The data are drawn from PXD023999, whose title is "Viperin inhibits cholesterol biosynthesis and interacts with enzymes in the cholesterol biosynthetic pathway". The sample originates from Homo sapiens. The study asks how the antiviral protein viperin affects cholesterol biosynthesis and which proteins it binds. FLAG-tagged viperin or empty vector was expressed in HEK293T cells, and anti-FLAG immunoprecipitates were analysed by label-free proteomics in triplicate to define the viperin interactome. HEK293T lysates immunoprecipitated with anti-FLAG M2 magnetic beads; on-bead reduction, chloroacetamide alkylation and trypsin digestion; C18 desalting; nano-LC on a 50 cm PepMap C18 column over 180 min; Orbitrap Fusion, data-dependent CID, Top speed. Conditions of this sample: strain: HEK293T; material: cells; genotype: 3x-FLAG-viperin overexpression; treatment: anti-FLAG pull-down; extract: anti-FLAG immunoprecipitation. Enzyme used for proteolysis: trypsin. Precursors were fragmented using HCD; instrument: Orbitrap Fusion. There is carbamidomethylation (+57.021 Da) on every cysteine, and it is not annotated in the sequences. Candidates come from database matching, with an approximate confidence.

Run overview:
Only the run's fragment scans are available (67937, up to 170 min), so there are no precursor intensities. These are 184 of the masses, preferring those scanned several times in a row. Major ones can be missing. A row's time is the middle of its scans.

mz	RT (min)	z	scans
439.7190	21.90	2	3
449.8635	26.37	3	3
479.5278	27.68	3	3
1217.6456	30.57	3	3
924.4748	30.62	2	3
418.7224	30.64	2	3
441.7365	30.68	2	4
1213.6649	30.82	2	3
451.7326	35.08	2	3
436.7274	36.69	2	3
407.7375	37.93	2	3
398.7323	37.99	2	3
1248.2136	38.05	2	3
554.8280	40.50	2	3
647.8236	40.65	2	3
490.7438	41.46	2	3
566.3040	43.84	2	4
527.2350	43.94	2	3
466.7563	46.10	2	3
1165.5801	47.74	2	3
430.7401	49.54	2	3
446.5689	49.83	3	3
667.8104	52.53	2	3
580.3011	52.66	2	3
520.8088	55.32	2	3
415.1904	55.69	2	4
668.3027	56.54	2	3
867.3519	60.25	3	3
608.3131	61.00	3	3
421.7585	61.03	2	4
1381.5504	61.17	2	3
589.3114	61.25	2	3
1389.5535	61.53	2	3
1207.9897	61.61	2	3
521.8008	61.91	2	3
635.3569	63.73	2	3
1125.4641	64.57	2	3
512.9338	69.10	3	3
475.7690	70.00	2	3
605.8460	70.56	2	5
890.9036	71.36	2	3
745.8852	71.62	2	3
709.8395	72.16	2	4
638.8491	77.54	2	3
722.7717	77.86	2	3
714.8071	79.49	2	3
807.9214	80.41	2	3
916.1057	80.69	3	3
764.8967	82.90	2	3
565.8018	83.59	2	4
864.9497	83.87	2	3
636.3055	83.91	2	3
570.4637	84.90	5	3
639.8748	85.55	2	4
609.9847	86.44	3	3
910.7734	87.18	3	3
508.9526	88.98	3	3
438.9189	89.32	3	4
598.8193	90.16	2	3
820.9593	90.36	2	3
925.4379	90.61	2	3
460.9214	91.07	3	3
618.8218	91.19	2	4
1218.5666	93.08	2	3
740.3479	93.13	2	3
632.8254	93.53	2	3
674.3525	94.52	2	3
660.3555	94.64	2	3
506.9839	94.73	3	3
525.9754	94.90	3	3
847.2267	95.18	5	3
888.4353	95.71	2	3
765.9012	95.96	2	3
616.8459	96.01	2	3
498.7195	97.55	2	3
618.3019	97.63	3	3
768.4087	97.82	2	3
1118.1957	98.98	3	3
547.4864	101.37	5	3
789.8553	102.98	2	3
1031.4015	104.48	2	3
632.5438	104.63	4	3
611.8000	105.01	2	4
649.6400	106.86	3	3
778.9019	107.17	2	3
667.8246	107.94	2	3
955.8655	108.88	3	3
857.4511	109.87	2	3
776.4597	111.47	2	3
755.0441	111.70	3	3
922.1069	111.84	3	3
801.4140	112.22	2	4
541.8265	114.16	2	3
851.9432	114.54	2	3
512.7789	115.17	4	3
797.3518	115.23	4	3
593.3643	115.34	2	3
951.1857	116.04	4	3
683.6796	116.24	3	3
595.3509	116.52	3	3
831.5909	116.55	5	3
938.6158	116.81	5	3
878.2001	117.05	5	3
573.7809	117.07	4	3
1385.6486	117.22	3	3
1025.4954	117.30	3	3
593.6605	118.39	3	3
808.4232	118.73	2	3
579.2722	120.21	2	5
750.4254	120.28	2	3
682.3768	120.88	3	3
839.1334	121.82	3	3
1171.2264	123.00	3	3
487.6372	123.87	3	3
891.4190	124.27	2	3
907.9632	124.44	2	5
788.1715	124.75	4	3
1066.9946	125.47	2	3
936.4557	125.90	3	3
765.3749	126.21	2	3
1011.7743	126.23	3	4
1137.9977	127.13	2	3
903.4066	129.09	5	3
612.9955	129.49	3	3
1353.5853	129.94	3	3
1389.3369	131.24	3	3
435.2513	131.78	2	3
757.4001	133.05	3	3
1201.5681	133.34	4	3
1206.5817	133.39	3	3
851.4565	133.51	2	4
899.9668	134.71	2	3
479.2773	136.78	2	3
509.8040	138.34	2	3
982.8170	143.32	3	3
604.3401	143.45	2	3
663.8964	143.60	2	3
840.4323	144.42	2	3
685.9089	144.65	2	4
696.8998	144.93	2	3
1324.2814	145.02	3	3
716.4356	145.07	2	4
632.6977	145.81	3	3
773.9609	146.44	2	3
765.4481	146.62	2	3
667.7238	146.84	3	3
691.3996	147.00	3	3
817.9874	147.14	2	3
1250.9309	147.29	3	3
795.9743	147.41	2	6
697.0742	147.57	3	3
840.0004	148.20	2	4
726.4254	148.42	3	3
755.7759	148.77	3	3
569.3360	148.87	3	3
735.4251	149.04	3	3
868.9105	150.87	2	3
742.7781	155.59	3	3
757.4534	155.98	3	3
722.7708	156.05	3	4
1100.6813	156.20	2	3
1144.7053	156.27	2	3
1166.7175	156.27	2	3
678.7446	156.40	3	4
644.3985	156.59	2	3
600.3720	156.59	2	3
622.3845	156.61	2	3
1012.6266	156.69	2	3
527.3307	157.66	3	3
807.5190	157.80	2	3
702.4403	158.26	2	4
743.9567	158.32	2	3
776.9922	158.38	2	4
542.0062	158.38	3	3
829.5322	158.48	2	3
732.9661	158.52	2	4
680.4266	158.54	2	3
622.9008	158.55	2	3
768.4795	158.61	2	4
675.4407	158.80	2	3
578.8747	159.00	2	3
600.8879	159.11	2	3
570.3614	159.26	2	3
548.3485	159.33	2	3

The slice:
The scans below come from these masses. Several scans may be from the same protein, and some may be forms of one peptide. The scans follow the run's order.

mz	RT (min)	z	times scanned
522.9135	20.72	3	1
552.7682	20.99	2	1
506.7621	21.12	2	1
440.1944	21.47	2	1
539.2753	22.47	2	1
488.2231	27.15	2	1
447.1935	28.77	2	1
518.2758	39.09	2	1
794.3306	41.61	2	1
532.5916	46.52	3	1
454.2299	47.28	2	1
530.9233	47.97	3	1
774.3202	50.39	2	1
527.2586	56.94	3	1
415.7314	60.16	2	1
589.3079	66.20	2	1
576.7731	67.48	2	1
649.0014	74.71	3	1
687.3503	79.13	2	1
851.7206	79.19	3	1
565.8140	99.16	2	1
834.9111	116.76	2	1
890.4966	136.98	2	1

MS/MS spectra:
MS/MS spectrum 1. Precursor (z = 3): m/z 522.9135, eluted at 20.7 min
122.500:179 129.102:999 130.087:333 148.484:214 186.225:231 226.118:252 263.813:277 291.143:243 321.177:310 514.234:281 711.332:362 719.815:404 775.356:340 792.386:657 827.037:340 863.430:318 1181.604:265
Fragment assignments: y3 at 321.177, y7 at 792.386, y8 at 863.430, y13²⁺ at 719.815, b7 at 775.356, y1-H2O at 129.102, y1-NH3 at 130.087
Likeliest peptide: KEESETANKNDSSK (strong)
From: DNA topoisomerase 2-beta (TOP2B, Q02880)

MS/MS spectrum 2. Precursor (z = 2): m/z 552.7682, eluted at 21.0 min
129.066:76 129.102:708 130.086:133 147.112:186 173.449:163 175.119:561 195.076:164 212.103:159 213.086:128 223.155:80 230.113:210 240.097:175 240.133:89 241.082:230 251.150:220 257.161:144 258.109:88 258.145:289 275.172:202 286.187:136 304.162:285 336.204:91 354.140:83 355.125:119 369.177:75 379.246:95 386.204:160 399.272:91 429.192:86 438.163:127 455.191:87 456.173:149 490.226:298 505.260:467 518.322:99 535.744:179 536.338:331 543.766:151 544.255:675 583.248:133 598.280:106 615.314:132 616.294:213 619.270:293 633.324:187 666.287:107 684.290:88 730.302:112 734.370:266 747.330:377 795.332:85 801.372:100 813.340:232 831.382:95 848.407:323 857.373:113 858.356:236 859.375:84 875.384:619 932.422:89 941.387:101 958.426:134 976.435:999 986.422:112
Fragment assignments: y1 at 175.119, y2 at 304.162, y4 at 490.226, y5 at 619.270, y6 at 747.330, y7 at 875.384, y8 at 976.435, b5 at 615.314, b7 at 801.372, y6-NH3 at 730.302, y7-H2O at 857.373, y7-NH3 at 858.356, y7-H2O²⁺ at 429.192, y8-H2O at 958.426, b5-NH3 at 598.280, prec-H2O²⁺ at 543.766, prec-NH3²⁺ at 544.255, int TQ-H2O at 212.103, int TQ at 230.113
Likeliest peptide: KTQQEGEER (very strong)
From: Nucleolar protein 14 (NOP14, P78316)
Likely co-fragmented peptide: QENTQTEQK [z=2] - y1 at 147.112, b2 at 258.109, y2 at 275.172, y4 at 505.260, y5 at 633.324, y6 at 734.370, y7 at 848.407

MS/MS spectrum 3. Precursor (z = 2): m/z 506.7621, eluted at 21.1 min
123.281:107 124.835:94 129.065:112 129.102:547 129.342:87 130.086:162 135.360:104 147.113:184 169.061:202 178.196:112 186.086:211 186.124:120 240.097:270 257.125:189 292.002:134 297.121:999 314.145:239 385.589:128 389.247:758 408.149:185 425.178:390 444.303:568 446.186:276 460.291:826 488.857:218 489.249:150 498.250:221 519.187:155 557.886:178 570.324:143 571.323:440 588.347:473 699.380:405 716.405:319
Fragment assignments: y1 at 147.113, y4 at 389.247, y5 at 460.291, y6 at 588.347, y7 at 716.405, b2 at 169.061, b3 at 297.121, b4 at 425.178, y1-H2O at 129.102, y1-NH3 at 130.086, y6-NH3 at 571.323, y7-NH3 at 699.380, b4-NH3 at 408.149, prec-NH3²⁺ at 498.250, int AG at 129.065, int GQ at 186.086, int GK at 186.124, int QQ at 257.125, int GQQ at 314.145
Likeliest peptide: (-17.03)-QGQQQAGGKK (very strong)
From: Heterogeneous nuclear ribonucleoprotein U (HNRNPU, Q00839)

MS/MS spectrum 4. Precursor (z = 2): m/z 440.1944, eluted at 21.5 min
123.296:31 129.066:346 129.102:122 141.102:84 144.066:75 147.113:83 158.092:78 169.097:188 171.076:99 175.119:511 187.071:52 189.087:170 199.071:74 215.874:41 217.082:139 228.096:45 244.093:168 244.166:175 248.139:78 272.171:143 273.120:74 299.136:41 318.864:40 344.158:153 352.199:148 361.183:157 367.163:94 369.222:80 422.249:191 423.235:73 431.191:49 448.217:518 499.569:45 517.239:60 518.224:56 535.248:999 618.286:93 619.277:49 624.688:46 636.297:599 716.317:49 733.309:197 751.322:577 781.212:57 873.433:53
Fragment assignments: y1 at 175.119, y3 at 361.183, y4 at 448.217, y5 at 535.248, y6 at 636.297, y7 at 751.322, b2 at 129.066, b3 at 244.093, y1-NH3 at 158.092, y2-NH3 at 273.120, y3-NH3 at 344.158, y5-H2O at 517.239, y5-NH3 at 518.224, y6-H2O at 618.286, y7-H2O at 733.309, y7-H2O²⁺ at 367.163, prec-H2O²⁺ at 431.191, int TS-H2O at 171.076, int AD at 187.071, int TS at 189.087, int DT-H2O at 199.071, int DT at 217.082
Likeliest peptide: GADTSSADR (very strong)
From: Kinesin-like protein KIF2A (KIF2A, O00139) (or a close relative)

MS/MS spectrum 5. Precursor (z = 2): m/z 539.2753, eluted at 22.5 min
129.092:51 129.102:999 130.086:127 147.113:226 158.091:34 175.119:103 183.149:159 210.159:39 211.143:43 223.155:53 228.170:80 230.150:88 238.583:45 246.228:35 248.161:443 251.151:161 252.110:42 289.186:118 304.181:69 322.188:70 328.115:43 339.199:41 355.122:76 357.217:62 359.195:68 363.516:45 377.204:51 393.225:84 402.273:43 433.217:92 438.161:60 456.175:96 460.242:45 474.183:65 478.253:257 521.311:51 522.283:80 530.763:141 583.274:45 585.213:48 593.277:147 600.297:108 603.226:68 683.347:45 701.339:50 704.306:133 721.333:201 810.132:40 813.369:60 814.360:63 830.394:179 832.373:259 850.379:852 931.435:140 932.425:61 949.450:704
Fragment assignments: y1 at 147.113, y2 at 248.161, y3 at 377.204, y4 at 478.253, y5 at 593.277, y6 at 721.333, y7 at 850.379, y8 at 949.450, b2 at 228.170, b3 at 357.217, b5 at 600.297, b6 at 701.339, b7 at 830.394, b8 at 931.435, y1-H2O at 129.102, y1-NH3 at 130.086, y2-H2O at 230.150, y3-H2O at 359.195, y4-H2O at 460.242, y6-NH3 at 704.306, y7-H2O at 832.373, y8-NH3 at 932.425, b2-H2O at 210.159, b2-NH3 at 211.143, b3-H2O at 339.199, b5-NH3 at 583.274, b6-H2O at 683.347, b7-NH3 at 813.369, prec-NH3²⁺ at 530.763, int EQDT at 474.183
Likeliest peptide: KVEQDTETK (very strong)
From: Insulin-like growth factor 2 mRNA-binding protein 1 (IGF2BP1, Q9NZI8)

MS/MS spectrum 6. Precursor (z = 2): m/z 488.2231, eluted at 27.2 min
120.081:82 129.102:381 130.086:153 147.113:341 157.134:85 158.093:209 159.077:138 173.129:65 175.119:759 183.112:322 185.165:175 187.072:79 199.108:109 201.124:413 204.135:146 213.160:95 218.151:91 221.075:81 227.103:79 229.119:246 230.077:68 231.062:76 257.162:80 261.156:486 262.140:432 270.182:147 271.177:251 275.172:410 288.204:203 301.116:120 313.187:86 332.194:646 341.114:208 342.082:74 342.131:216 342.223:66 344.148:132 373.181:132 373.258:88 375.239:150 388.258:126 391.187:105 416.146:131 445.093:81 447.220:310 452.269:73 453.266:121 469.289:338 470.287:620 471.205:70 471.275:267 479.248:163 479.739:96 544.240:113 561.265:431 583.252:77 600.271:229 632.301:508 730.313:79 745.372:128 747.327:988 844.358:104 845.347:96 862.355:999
Fragment assignments: y1 at 147.113, y2 at 204.135, y3 at 261.156, y4 at 332.194, y5 at 447.220, y6 at 561.265, y7 at 632.301, y8 at 747.327, y9 at 862.355, b2 at 229.119, b3 at 344.148, y1-H2O at 129.102, y1-NH3 at 130.086, y6-NH3 at 544.240, a2 at 201.124, int DA-CO at 159.077, int DA at 187.072, int ND at 230.077, int DD at 231.062, int DAN at 301.116
Likeliest peptide: LDDANDAGGK (very strong)
From: DNA topoisomerase 2-beta (TOP2B, Q02880)

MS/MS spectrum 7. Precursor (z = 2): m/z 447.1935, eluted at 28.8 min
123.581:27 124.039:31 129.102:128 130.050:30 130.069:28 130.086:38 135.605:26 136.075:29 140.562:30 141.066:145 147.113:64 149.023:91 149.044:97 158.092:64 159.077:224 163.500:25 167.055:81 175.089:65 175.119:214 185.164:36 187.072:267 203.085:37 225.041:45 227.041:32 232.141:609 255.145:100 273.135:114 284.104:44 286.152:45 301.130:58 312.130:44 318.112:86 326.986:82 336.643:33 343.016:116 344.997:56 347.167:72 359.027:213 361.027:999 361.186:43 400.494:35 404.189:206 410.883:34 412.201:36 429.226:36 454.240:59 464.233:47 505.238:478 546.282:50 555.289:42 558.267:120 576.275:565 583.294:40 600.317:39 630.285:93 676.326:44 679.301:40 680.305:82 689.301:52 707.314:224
Fragment assignments: y1 at 175.119, y2 at 232.141, y3 at 347.167, y4 at 404.189, y5 at 505.238, y6 at 576.275, y7 at 707.314, b2 at 187.072, b3 at 318.112, y1-NH3 at 158.092, y6-H2O at 558.267, y7-H2O at 689.301, a2 at 159.077, int MA-CO at 175.089, int MA at 203.085
Likeliest peptide: GEMATGN(+0.98)GR (very strong)
From: Prefoldin subunit 3 (VBP1, P61758)

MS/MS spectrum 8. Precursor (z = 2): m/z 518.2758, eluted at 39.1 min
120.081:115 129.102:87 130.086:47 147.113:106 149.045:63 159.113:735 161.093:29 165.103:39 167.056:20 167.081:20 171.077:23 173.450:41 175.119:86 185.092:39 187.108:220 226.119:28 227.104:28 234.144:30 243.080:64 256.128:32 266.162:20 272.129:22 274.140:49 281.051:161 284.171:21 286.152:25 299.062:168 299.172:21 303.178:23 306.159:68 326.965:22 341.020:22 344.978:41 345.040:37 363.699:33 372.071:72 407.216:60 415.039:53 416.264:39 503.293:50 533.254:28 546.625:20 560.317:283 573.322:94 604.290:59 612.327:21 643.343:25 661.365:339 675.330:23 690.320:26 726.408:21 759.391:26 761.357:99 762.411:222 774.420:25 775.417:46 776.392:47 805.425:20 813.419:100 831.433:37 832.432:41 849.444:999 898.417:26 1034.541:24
Fragment assignments: y1 at 175.119, y2 at 303.178, y3 at 416.264, y4 at 503.293, y5 at 560.317, y6 at 661.365, y7 at 762.411, y8 at 849.444, b2 at 187.108, b3 at 274.140, b6 at 533.254, y2-NH3 at 286.152, y8-H2O at 831.433, b3-H2O at 256.128, a2 at 159.113
Likeliest peptide: SVSTTGSLQR (very strong)
From: CLIP-associating protein 1 (CLASP1, Q7Z460)

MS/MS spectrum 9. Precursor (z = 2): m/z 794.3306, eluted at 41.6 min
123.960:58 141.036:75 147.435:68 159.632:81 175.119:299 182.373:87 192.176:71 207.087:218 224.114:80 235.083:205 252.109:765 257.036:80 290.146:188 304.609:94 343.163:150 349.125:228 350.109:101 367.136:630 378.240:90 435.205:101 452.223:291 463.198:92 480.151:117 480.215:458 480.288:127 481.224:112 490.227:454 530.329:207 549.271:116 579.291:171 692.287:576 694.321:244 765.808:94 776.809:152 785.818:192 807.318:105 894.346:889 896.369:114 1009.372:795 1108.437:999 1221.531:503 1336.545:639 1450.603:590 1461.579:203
Fragment assignments: y1 at 175.119, y2 at 290.146, y4 at 490.227, y6 at 692.287, y7 at 807.318, y8 at 894.346, y9 at 1009.372, y10 at 1108.437, y11 at 1221.531, y12 at 1336.545, y13 at 1450.603, b2 at 252.109, b3 at 367.136, b4 at 480.215, b5 at 579.291, b6 at 694.321, b8 at 896.369, b2-NH3 at 235.083, b3-H2O at 349.125, b3-NH3 at 350.109, b4-NH3 at 463.198, a2 at 224.114, a4 at 452.223, prec-NH3²⁺ at 785.818, int NDI at 343.163
Likeliest peptide: HNDIVDSDSDAEDR (very strong)
From: Nucleolar protein 14 (NOP14, P78316)

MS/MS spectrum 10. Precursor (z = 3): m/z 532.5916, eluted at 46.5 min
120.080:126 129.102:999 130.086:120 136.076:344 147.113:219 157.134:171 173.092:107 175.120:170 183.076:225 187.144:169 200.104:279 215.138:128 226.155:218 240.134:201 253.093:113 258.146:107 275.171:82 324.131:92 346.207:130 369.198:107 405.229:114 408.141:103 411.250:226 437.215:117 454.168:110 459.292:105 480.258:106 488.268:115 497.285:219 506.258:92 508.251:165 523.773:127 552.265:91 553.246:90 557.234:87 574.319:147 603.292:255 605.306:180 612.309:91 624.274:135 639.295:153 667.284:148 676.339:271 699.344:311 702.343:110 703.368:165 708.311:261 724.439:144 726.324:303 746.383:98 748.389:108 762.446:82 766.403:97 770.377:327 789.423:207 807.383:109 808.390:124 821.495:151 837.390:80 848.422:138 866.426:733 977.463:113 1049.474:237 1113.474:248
Fragment assignments: y1 at 175.120, y3 at 405.229, y4 at 552.265, y5 at 667.284, y9 at 1113.474, y9²⁺ at 557.234, b2 at 258.146, b7 at 766.403, y4-CH4SO at 488.268, y5-CH4SO at 603.292, y7-CH4SO at 837.390, y9-CH4SO at 1049.474, b2-H2O at 240.134, immonium Y at 136.076
Likeliest peptide: EKPKPDAYDM(+15.99)MVR (moderate); alternatively EKPKPDAYDMM(+15.99)VR (very weak)
Too few site-determining ions to place the modification firmly.
From: Nucleolar protein 14 (NOP14, P78316)
Likely co-fragmented peptide: ALDHAMSVASDHNVK [z=3] - y1 at 147.113, b4 at 437.215, y4 at 497.285, b5 at 508.251, y5 at 612.309, b6 at 639.295, y6 at 699.344, b7 at 726.324, y7 at 770.377

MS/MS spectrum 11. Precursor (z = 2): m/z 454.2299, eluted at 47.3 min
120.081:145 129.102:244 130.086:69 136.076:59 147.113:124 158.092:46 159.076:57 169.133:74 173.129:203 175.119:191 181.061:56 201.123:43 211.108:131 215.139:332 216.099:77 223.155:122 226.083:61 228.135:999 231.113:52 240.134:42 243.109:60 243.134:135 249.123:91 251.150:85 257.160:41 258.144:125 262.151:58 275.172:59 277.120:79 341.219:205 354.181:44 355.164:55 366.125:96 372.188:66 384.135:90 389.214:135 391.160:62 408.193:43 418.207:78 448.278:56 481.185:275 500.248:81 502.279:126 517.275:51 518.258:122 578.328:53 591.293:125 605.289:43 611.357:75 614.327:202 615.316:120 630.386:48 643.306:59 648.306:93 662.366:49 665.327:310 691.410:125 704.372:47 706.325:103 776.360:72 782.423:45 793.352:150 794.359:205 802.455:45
Fragment assignments: y1 at 147.113, y2 at 275.172, y3 at 389.214, y4 at 518.258, y5 at 665.327, b2 at 243.134, y1-H2O at 129.102, y1-NH3 at 130.086, y2-H2O at 257.160, y2-NH3 at 258.144, y4-H2O at 500.248, y5-NH3 at 648.306, y6-H2O at 776.360, a2 at 215.139, int FEN at 391.160, immonium F at 120.081
Likeliest peptide: LEFENQK (very strong)
From: Structural maintenance of chromosomes protein 1A (SMC1A, Q14683)

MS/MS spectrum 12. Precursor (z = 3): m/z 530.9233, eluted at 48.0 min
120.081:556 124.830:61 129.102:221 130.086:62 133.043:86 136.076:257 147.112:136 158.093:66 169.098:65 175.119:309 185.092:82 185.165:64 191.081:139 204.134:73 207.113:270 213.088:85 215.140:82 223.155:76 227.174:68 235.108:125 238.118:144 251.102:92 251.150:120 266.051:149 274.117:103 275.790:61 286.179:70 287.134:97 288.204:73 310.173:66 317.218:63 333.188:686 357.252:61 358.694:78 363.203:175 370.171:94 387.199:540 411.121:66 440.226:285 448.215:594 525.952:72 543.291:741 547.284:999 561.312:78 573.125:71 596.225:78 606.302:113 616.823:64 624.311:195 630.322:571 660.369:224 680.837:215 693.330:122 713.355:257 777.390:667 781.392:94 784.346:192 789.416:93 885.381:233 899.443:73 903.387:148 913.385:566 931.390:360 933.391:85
Fragment assignments: y1 at 175.119, y3 at 333.188, y4 at 448.215, y5 at 547.284, y6 at 660.369, y7 at 789.416, y12²⁺ at 680.837, b8 at 931.390, y1-NH3 at 158.093, b2-H2O at 213.088, b4-H2O at 440.226, b6-H2O at 624.311, b7-H2O at 784.346, b8-H2O at 913.385, immonium C(cam) at 133.043
Likeliest peptide: ETARPSCEIVDGTR (very strong)
From: Golgi-specific brefeldin A-resistance guanine nucleotide exchange factor 1 (GBF1, Q92538)

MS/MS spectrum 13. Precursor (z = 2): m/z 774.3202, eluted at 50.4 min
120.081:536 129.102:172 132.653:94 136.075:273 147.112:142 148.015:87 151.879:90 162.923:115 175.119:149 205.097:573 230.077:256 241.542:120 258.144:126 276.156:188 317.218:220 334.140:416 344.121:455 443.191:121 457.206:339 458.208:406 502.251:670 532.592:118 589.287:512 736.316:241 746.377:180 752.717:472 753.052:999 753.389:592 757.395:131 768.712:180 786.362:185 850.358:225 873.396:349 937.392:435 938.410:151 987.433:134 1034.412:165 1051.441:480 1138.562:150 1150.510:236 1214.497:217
Fragment assignments: y1 at 147.112, y2 at 276.156, y4 at 502.251, y5 at 589.287, y6 at 736.316, y7 at 850.358, y8 at 937.392, y9 at 1051.441, y10 at 1214.497, b2 at 205.097, b3 at 334.140, y1-H2O at 129.102, y2-H2O at 258.144, y7-CH4SO at 786.362, y8-CH4SO at 873.396, y9-CH4SO at 987.433, y9-NH3 at 1034.412, immonium F at 120.081, immonium Y at 136.075
Likeliest peptide: FGEYNSNM(+15.99)SPEEK (very strong)
From: Nucleolar protein 14 (NOP14, P78316)

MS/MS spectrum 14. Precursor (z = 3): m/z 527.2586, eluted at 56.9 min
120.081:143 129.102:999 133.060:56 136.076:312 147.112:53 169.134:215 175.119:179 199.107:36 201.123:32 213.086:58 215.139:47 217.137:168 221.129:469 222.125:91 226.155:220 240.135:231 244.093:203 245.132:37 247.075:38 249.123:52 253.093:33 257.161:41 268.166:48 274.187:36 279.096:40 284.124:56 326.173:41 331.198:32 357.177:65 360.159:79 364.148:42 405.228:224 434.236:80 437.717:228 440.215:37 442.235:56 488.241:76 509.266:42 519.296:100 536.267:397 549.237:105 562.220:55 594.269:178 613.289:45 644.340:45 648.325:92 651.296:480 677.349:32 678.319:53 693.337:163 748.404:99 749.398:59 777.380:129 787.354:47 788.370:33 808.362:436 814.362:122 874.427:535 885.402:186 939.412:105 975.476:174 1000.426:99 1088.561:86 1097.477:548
Fragment assignments: y1 at 175.119, y2 at 274.187, y3 at 405.228, y4 at 536.267, y5 at 651.296, y6 at 814.362, y7 at 885.402, y8 at 1000.426, y9 at 1097.477, y9²⁺ at 549.237, y10²⁺ at 613.289, y2-NH3 at 257.161, b2-H2O at 240.135, b7-H2O at 748.404, int PDA at 284.124, immonium Y at 136.076
Likeliest peptide: EKPKPDAYDMMVR (very strong)
From: Nucleolar protein 14 (NOP14, P78316)

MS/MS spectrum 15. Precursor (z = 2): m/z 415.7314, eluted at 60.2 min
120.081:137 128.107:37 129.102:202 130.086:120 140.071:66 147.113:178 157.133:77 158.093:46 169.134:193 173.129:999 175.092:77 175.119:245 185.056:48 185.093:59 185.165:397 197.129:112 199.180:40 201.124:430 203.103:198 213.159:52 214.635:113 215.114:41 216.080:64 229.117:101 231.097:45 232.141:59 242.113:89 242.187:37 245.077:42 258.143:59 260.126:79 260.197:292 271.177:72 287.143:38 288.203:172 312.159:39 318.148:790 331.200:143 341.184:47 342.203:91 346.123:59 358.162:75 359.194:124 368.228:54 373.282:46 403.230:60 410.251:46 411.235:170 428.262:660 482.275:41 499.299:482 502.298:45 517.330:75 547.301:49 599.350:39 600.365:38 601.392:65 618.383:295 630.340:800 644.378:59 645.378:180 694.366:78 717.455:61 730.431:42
Fragment assignments: y1 at 175.119, y4 at 499.299, y5 at 630.340, y6²⁺ at 359.194, b2 at 201.124, y1-NH3 at 158.093, y4-NH3 at 482.275, a2 at 173.129
Likeliest peptide: LSMPVQR (strong)
From: E3 ubiquitin-protein ligase HECW1 (HECW1, Q76N89)

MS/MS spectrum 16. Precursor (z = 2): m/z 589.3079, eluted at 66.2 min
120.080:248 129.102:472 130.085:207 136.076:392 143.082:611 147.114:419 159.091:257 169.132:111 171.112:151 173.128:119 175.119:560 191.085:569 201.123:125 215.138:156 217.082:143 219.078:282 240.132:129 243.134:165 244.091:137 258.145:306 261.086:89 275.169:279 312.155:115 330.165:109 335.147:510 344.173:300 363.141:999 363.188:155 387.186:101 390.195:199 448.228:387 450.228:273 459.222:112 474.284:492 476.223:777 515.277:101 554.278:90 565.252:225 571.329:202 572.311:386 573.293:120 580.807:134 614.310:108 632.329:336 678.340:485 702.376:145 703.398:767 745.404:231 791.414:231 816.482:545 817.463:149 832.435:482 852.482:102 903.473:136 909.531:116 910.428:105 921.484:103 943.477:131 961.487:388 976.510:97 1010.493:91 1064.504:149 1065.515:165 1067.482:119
Fragment assignments: y1 at 175.119, y4 at 450.228, y5 at 565.252, y6 at 678.340, y7 at 791.414, y10 at 1064.504, b2 at 171.112, b3 at 258.145, b4 at 387.186, b3-H2O at 240.132, y10 13C at 1065.515
Likeliest peptide: LGSEIIDSSTR (very strong)
From: Dual serine/threonine and tyrosine protein kinase (DSTYK, Q6XUX3)

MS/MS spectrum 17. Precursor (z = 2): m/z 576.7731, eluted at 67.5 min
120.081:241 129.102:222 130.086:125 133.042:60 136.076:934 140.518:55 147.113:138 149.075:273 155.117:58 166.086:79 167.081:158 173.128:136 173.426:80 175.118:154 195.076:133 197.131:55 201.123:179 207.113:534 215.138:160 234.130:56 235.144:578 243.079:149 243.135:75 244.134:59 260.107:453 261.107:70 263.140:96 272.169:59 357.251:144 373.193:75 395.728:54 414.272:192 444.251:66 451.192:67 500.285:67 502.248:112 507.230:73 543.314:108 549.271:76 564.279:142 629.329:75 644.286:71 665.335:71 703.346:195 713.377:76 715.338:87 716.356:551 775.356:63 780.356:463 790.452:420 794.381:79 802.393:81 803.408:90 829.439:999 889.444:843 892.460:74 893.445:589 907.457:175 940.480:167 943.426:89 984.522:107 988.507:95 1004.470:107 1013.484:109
Fragment assignments: y1 at 175.118, y3 at 451.192, y4 at 564.279, y6 at 780.356, y7 at 893.445, b2 at 260.107, b3 at 373.193, y4-CH4SO at 500.285, y5-CH4SO at 629.329, y6-CH4SO at 716.356, y7-CH4SO at 829.439, y8-NH3 at 1004.470, y8-H2O²⁺ at 502.248, b2-NH3 at 243.079
Likeliest peptide: MQLSEIM(+15.99)ER (very strong)
From: Nucleolar protein 14 (NOP14, P78316)
Likely co-fragmented peptide: YVSVCEGPLK [z=2] - y1 at 147.113, b2 at 263.140, y3 at 357.251, y4 at 414.272, y5 at 543.314, y6 at 703.346, y8 at 889.444, y9 at 988.507

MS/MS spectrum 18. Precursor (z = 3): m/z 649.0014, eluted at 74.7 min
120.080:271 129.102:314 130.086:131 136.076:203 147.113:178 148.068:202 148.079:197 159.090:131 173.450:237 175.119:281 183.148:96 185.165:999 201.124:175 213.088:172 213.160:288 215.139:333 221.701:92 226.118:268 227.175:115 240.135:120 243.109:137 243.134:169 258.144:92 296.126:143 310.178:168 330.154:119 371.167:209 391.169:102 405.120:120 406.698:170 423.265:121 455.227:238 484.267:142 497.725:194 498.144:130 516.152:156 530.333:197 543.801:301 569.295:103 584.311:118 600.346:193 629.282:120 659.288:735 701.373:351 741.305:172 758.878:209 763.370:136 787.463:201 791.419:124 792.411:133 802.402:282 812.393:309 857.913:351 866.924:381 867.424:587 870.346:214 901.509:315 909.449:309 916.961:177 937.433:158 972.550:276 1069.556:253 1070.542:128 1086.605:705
Fragment assignments: y1 at 175.119, y4 at 530.333, y6 at 787.463, y7 at 901.509, y8 at 972.550, y9 at 1086.605, y9²⁺ at 543.801, y10²⁺ at 600.346, y12²⁺ at 701.373, y13²⁺ at 758.878, y14²⁺ at 802.402, y15²⁺ at 866.924, b2 at 213.160, y9-NH3 at 1069.556, y15-H2O²⁺ at 857.913, a2 at 185.165, y15²⁺ 13C at 867.424
Likeliest peptide: LVESDSDINANKEELLR (very strong)
From: Neuron navigator 1 (NAV1, Q8NEY1)

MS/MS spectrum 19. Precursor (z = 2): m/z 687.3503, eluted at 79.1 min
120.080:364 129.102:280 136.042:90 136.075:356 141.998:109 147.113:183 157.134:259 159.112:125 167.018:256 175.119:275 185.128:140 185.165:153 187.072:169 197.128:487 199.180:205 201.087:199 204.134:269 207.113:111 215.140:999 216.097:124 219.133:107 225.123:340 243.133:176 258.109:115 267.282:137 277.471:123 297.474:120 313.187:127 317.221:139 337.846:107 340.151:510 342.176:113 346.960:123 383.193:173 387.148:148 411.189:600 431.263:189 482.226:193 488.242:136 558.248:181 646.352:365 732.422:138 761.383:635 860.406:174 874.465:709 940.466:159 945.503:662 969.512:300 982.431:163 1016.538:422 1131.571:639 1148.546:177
Fragment assignments: y1 at 147.113, y2 at 204.134, y3 at 317.221, y4 at 431.263, y6 at 646.352, y7 at 761.383, y8 at 874.465, y9 at 945.503, y10 at 1016.538, y11 at 1131.571, b2 at 243.133, y1-H2O at 129.102, b2-H2O at 225.123, b3-H2O at 340.151, b4-H2O at 411.189, b5-H2O at 482.226, a2 at 215.140, int AL-CO at 157.134, int AL at 185.128, int DA at 187.072, int NT at 216.097, int DAA at 258.109
Likeliest peptide: EIDAALDNTNIGK (very strong)
From: Structural maintenance of chromosomes protein 1A (SMC1A, Q14683)

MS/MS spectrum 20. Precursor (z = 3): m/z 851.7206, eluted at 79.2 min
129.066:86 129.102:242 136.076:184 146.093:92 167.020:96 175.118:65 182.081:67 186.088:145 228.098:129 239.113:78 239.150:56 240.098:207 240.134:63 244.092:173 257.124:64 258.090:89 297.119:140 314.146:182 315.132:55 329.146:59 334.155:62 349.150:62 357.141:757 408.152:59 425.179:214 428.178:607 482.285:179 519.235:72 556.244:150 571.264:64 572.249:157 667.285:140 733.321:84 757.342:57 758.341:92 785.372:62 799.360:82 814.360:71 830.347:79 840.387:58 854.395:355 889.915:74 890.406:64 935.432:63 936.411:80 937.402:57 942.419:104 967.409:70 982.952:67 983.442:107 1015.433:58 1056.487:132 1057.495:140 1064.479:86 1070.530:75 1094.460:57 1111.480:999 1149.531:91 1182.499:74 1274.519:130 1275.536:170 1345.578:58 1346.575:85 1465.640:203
Fragment assignments: y1 at 182.081, y5 at 667.285, y6 at 830.347, y7 at 967.409, y9 at 1182.499, y11 at 1465.640, y11²⁺ at 733.321, y14²⁺ at 889.915, y15²⁺ at 982.952, y16²⁺ at 1056.487, b2 at 257.124, b3 at 314.146, b2-H2O at 239.113, b2-NH3 at 240.098, b3-NH3 at 297.119, b4-NH3 at 425.179, b5-H2O at 571.264, b5-NH3 at 572.249, b6-H2O at 757.342, b7-H2O at 814.360, b8-H2O at 942.419, b9-H2O at 1070.530, b13-NH3²⁺ at 785.372, b15-NH3²⁺ at 935.432, int QGY at 349.150, int GQFW at 519.235, int PWSQHY at 799.360, immonium Y at 136.076
Likeliest peptide: QQGQFWGQKPWSQHYHQGYY (very strong)
From: Heterogeneous nuclear ribonucleoprotein U (HNRNPU, Q00839)

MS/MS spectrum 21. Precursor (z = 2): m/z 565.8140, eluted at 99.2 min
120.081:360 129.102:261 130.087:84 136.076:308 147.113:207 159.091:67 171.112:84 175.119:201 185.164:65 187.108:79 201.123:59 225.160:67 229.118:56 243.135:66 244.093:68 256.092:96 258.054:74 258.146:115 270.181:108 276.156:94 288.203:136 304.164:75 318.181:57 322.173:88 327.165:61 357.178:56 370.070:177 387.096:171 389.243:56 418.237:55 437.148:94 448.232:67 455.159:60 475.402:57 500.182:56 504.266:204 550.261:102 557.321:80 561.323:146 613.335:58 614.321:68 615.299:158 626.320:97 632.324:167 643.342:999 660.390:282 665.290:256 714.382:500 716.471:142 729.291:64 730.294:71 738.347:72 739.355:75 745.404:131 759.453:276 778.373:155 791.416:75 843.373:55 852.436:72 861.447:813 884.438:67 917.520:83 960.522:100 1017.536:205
Fragment assignments: y1 at 175.119, y2 at 288.203, y5 at 643.342, y5²⁺ at 322.173, y7 at 861.447, y8 at 960.522, y9 at 1017.536, b2 at 171.112, b3 at 270.181, b7 at 714.382, y5-NH3 at 626.320, int GVF at 304.164, int VFA at 318.181, immonium F at 120.081
Likeliest peptide: LGVFAPEELR (very strong)
From: Methylthioribose-1-phosphate isomerase (MRI1, Q9BV20)

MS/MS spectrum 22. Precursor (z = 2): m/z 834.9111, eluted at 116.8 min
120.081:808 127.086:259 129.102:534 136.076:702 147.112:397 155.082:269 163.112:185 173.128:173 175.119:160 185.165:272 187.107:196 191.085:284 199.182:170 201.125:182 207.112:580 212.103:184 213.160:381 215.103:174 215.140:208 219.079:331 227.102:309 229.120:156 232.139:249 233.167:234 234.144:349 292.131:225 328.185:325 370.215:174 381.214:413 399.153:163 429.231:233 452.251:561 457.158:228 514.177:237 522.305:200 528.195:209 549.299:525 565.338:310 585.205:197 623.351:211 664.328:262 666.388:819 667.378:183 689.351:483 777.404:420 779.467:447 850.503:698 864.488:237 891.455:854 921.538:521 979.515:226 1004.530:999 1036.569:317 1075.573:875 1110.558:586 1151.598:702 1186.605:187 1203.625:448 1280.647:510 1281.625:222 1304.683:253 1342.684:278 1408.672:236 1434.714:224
Fragment assignments: y1 at 147.112, y2 at 234.144, y3 at 381.214, y4 at 452.251, y5 at 565.338, y6 at 666.388, y7 at 779.467, y8 at 850.503, y9 at 921.538, y10 at 1036.569, y11 at 1151.598, y12 at 1280.647, y13²⁺ at 689.351, y14 at 1434.714, b3 at 292.131, y1-H2O at 129.102, a2 at 207.112, int GPED at 399.153, int PEDD at 457.158, int PEDDA at 528.195, immonium F at 120.081, immonium Y at 136.076
Likeliest peptide: YAGPEDDAAITLAFSK (very strong)
From: DNA topoisomerase 2-beta (TOP2B, Q02880)
Likely co-fragmented peptide: SMFTQALNLDSTSVR [z=2] - y1 at 175.119, b2 at 219.079, y5 at 549.299, y6 at 664.328, y8 at 891.455, y10 at 1075.573, y12 at 1304.683

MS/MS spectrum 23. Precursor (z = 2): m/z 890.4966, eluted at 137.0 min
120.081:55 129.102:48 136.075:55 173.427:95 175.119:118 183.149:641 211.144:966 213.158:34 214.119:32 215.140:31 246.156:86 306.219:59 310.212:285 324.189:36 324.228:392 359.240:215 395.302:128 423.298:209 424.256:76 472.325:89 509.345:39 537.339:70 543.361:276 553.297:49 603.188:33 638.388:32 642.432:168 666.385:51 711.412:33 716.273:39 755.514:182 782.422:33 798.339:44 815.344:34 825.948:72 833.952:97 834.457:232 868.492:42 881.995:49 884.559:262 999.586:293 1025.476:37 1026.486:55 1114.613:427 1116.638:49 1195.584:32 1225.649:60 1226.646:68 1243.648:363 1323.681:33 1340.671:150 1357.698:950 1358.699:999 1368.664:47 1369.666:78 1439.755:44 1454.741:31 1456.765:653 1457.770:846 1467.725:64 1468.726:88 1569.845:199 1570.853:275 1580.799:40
Fragment assignments: y1 at 175.119, y2 at 246.156, y3 at 359.240, y4 at 472.325, y5 at 543.361, y6 at 642.432, y7 at 755.514, y8 at 884.559, y9 at 999.586, y10 at 1114.613, y11 at 1243.648, y12 at 1357.698, y13 at 1456.765, y14 at 1569.845, y15²⁺ at 833.952, b2 at 211.144, b3 at 324.228, b4 at 423.298, b5 at 537.339, b6 at 666.385, b9 at 1025.476, y11-H2O at 1225.649, y12-NH3 at 1340.671, b3-H2O at 306.219, a2 at 183.149, a4 at 395.302, a5 at 509.345, a6 at 638.388, int IV at 213.158, int VN at 214.119, int PIV at 310.212, int PIVN at 424.256, int PIVNE at 553.297, y11-H2O 13C at 1226.646, y12 13C at 1358.699, y13 13C at 1457.770, y14 13C at 1570.853
Likeliest peptide: LPIVNEDDELVAIIAR (very strong)
From: Inosine-5'-monophosphate dehydrogenase 2 (IMPDH2, P12268)

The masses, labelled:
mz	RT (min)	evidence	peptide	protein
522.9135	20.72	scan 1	KEESETANKNDSSK	TOP2B
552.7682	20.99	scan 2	KTQQEGEER	NOP14
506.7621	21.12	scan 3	(-17.03)-QGQQQAGGKK	HNRNPU
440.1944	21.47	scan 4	GADTSSADR	KIF2A (or a close relative)
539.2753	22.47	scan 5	KVEQDTETK	IGF2BP1
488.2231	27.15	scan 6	LDDANDAGGK	TOP2B
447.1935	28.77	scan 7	GEMATGN(+0.98)GR	VBP1
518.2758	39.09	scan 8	SVSTTGSLQR	CLASP1
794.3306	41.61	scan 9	HNDIVDSDSDAEDR	NOP14
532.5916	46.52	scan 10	EKPKPDAYDM(+15.99)MVR (site uncertain)	NOP14
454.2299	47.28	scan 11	LEFENQK	SMC1A
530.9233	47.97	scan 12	ETARPSCEIVDGTR	GBF1
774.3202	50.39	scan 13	FGEYNSNM(+15.99)SPEEK	NOP14
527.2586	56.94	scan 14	EKPKPDAYDMMVR	NOP14
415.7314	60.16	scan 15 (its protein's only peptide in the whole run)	LSMPVQR	HECW1 (rests on one peptide)
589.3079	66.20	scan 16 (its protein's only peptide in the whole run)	LGSEIIDSSTR	DSTYK (rests on one peptide)
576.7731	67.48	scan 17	MQLSEIM(+15.99)ER	NOP14
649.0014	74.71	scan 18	LVESDSDINANKEELLR	NAV1
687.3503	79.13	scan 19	EIDAALDNTNIGK	SMC1A
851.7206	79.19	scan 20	QQGQFWGQKPWSQHYHQGYY	HNRNPU
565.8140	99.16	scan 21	LGVFAPEELR	MRI1
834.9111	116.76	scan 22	YAGPEDDAAITLAFSK	TOP2B
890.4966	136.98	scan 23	LPIVNEDDELVAIIAR	IMPDH2

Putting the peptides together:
- Scans 1, 6 and 22: 3 peptides of DNA topoisomerase 2-beta (TOP2B, Q02880). These scans cover residues 34-47, 462-471 and 661-676 of its 1626 residues.
- Scans 2, 9, 10, 13, 14 and 17: 5 peptides of Nucleolar protein 14 (NOP14, P78316). These scans cover residues 88-100, 140-153, 175-183, 246-258 and 817-825 of its 857 residues.
- Scans 3 and 20: 2 peptides of Heterogeneous nuclear ribonucleoprotein U (HNRNPU, Q00839). These scans cover residues 205-214 and 806-825 of its 825 residues.
- Scans 11 and 19: 2 peptides of Structural maintenance of chromosomes protein 1A (SMC1A, Q14683). These scans cover residues 808-814 and 1157-1169 of its 1233 residues.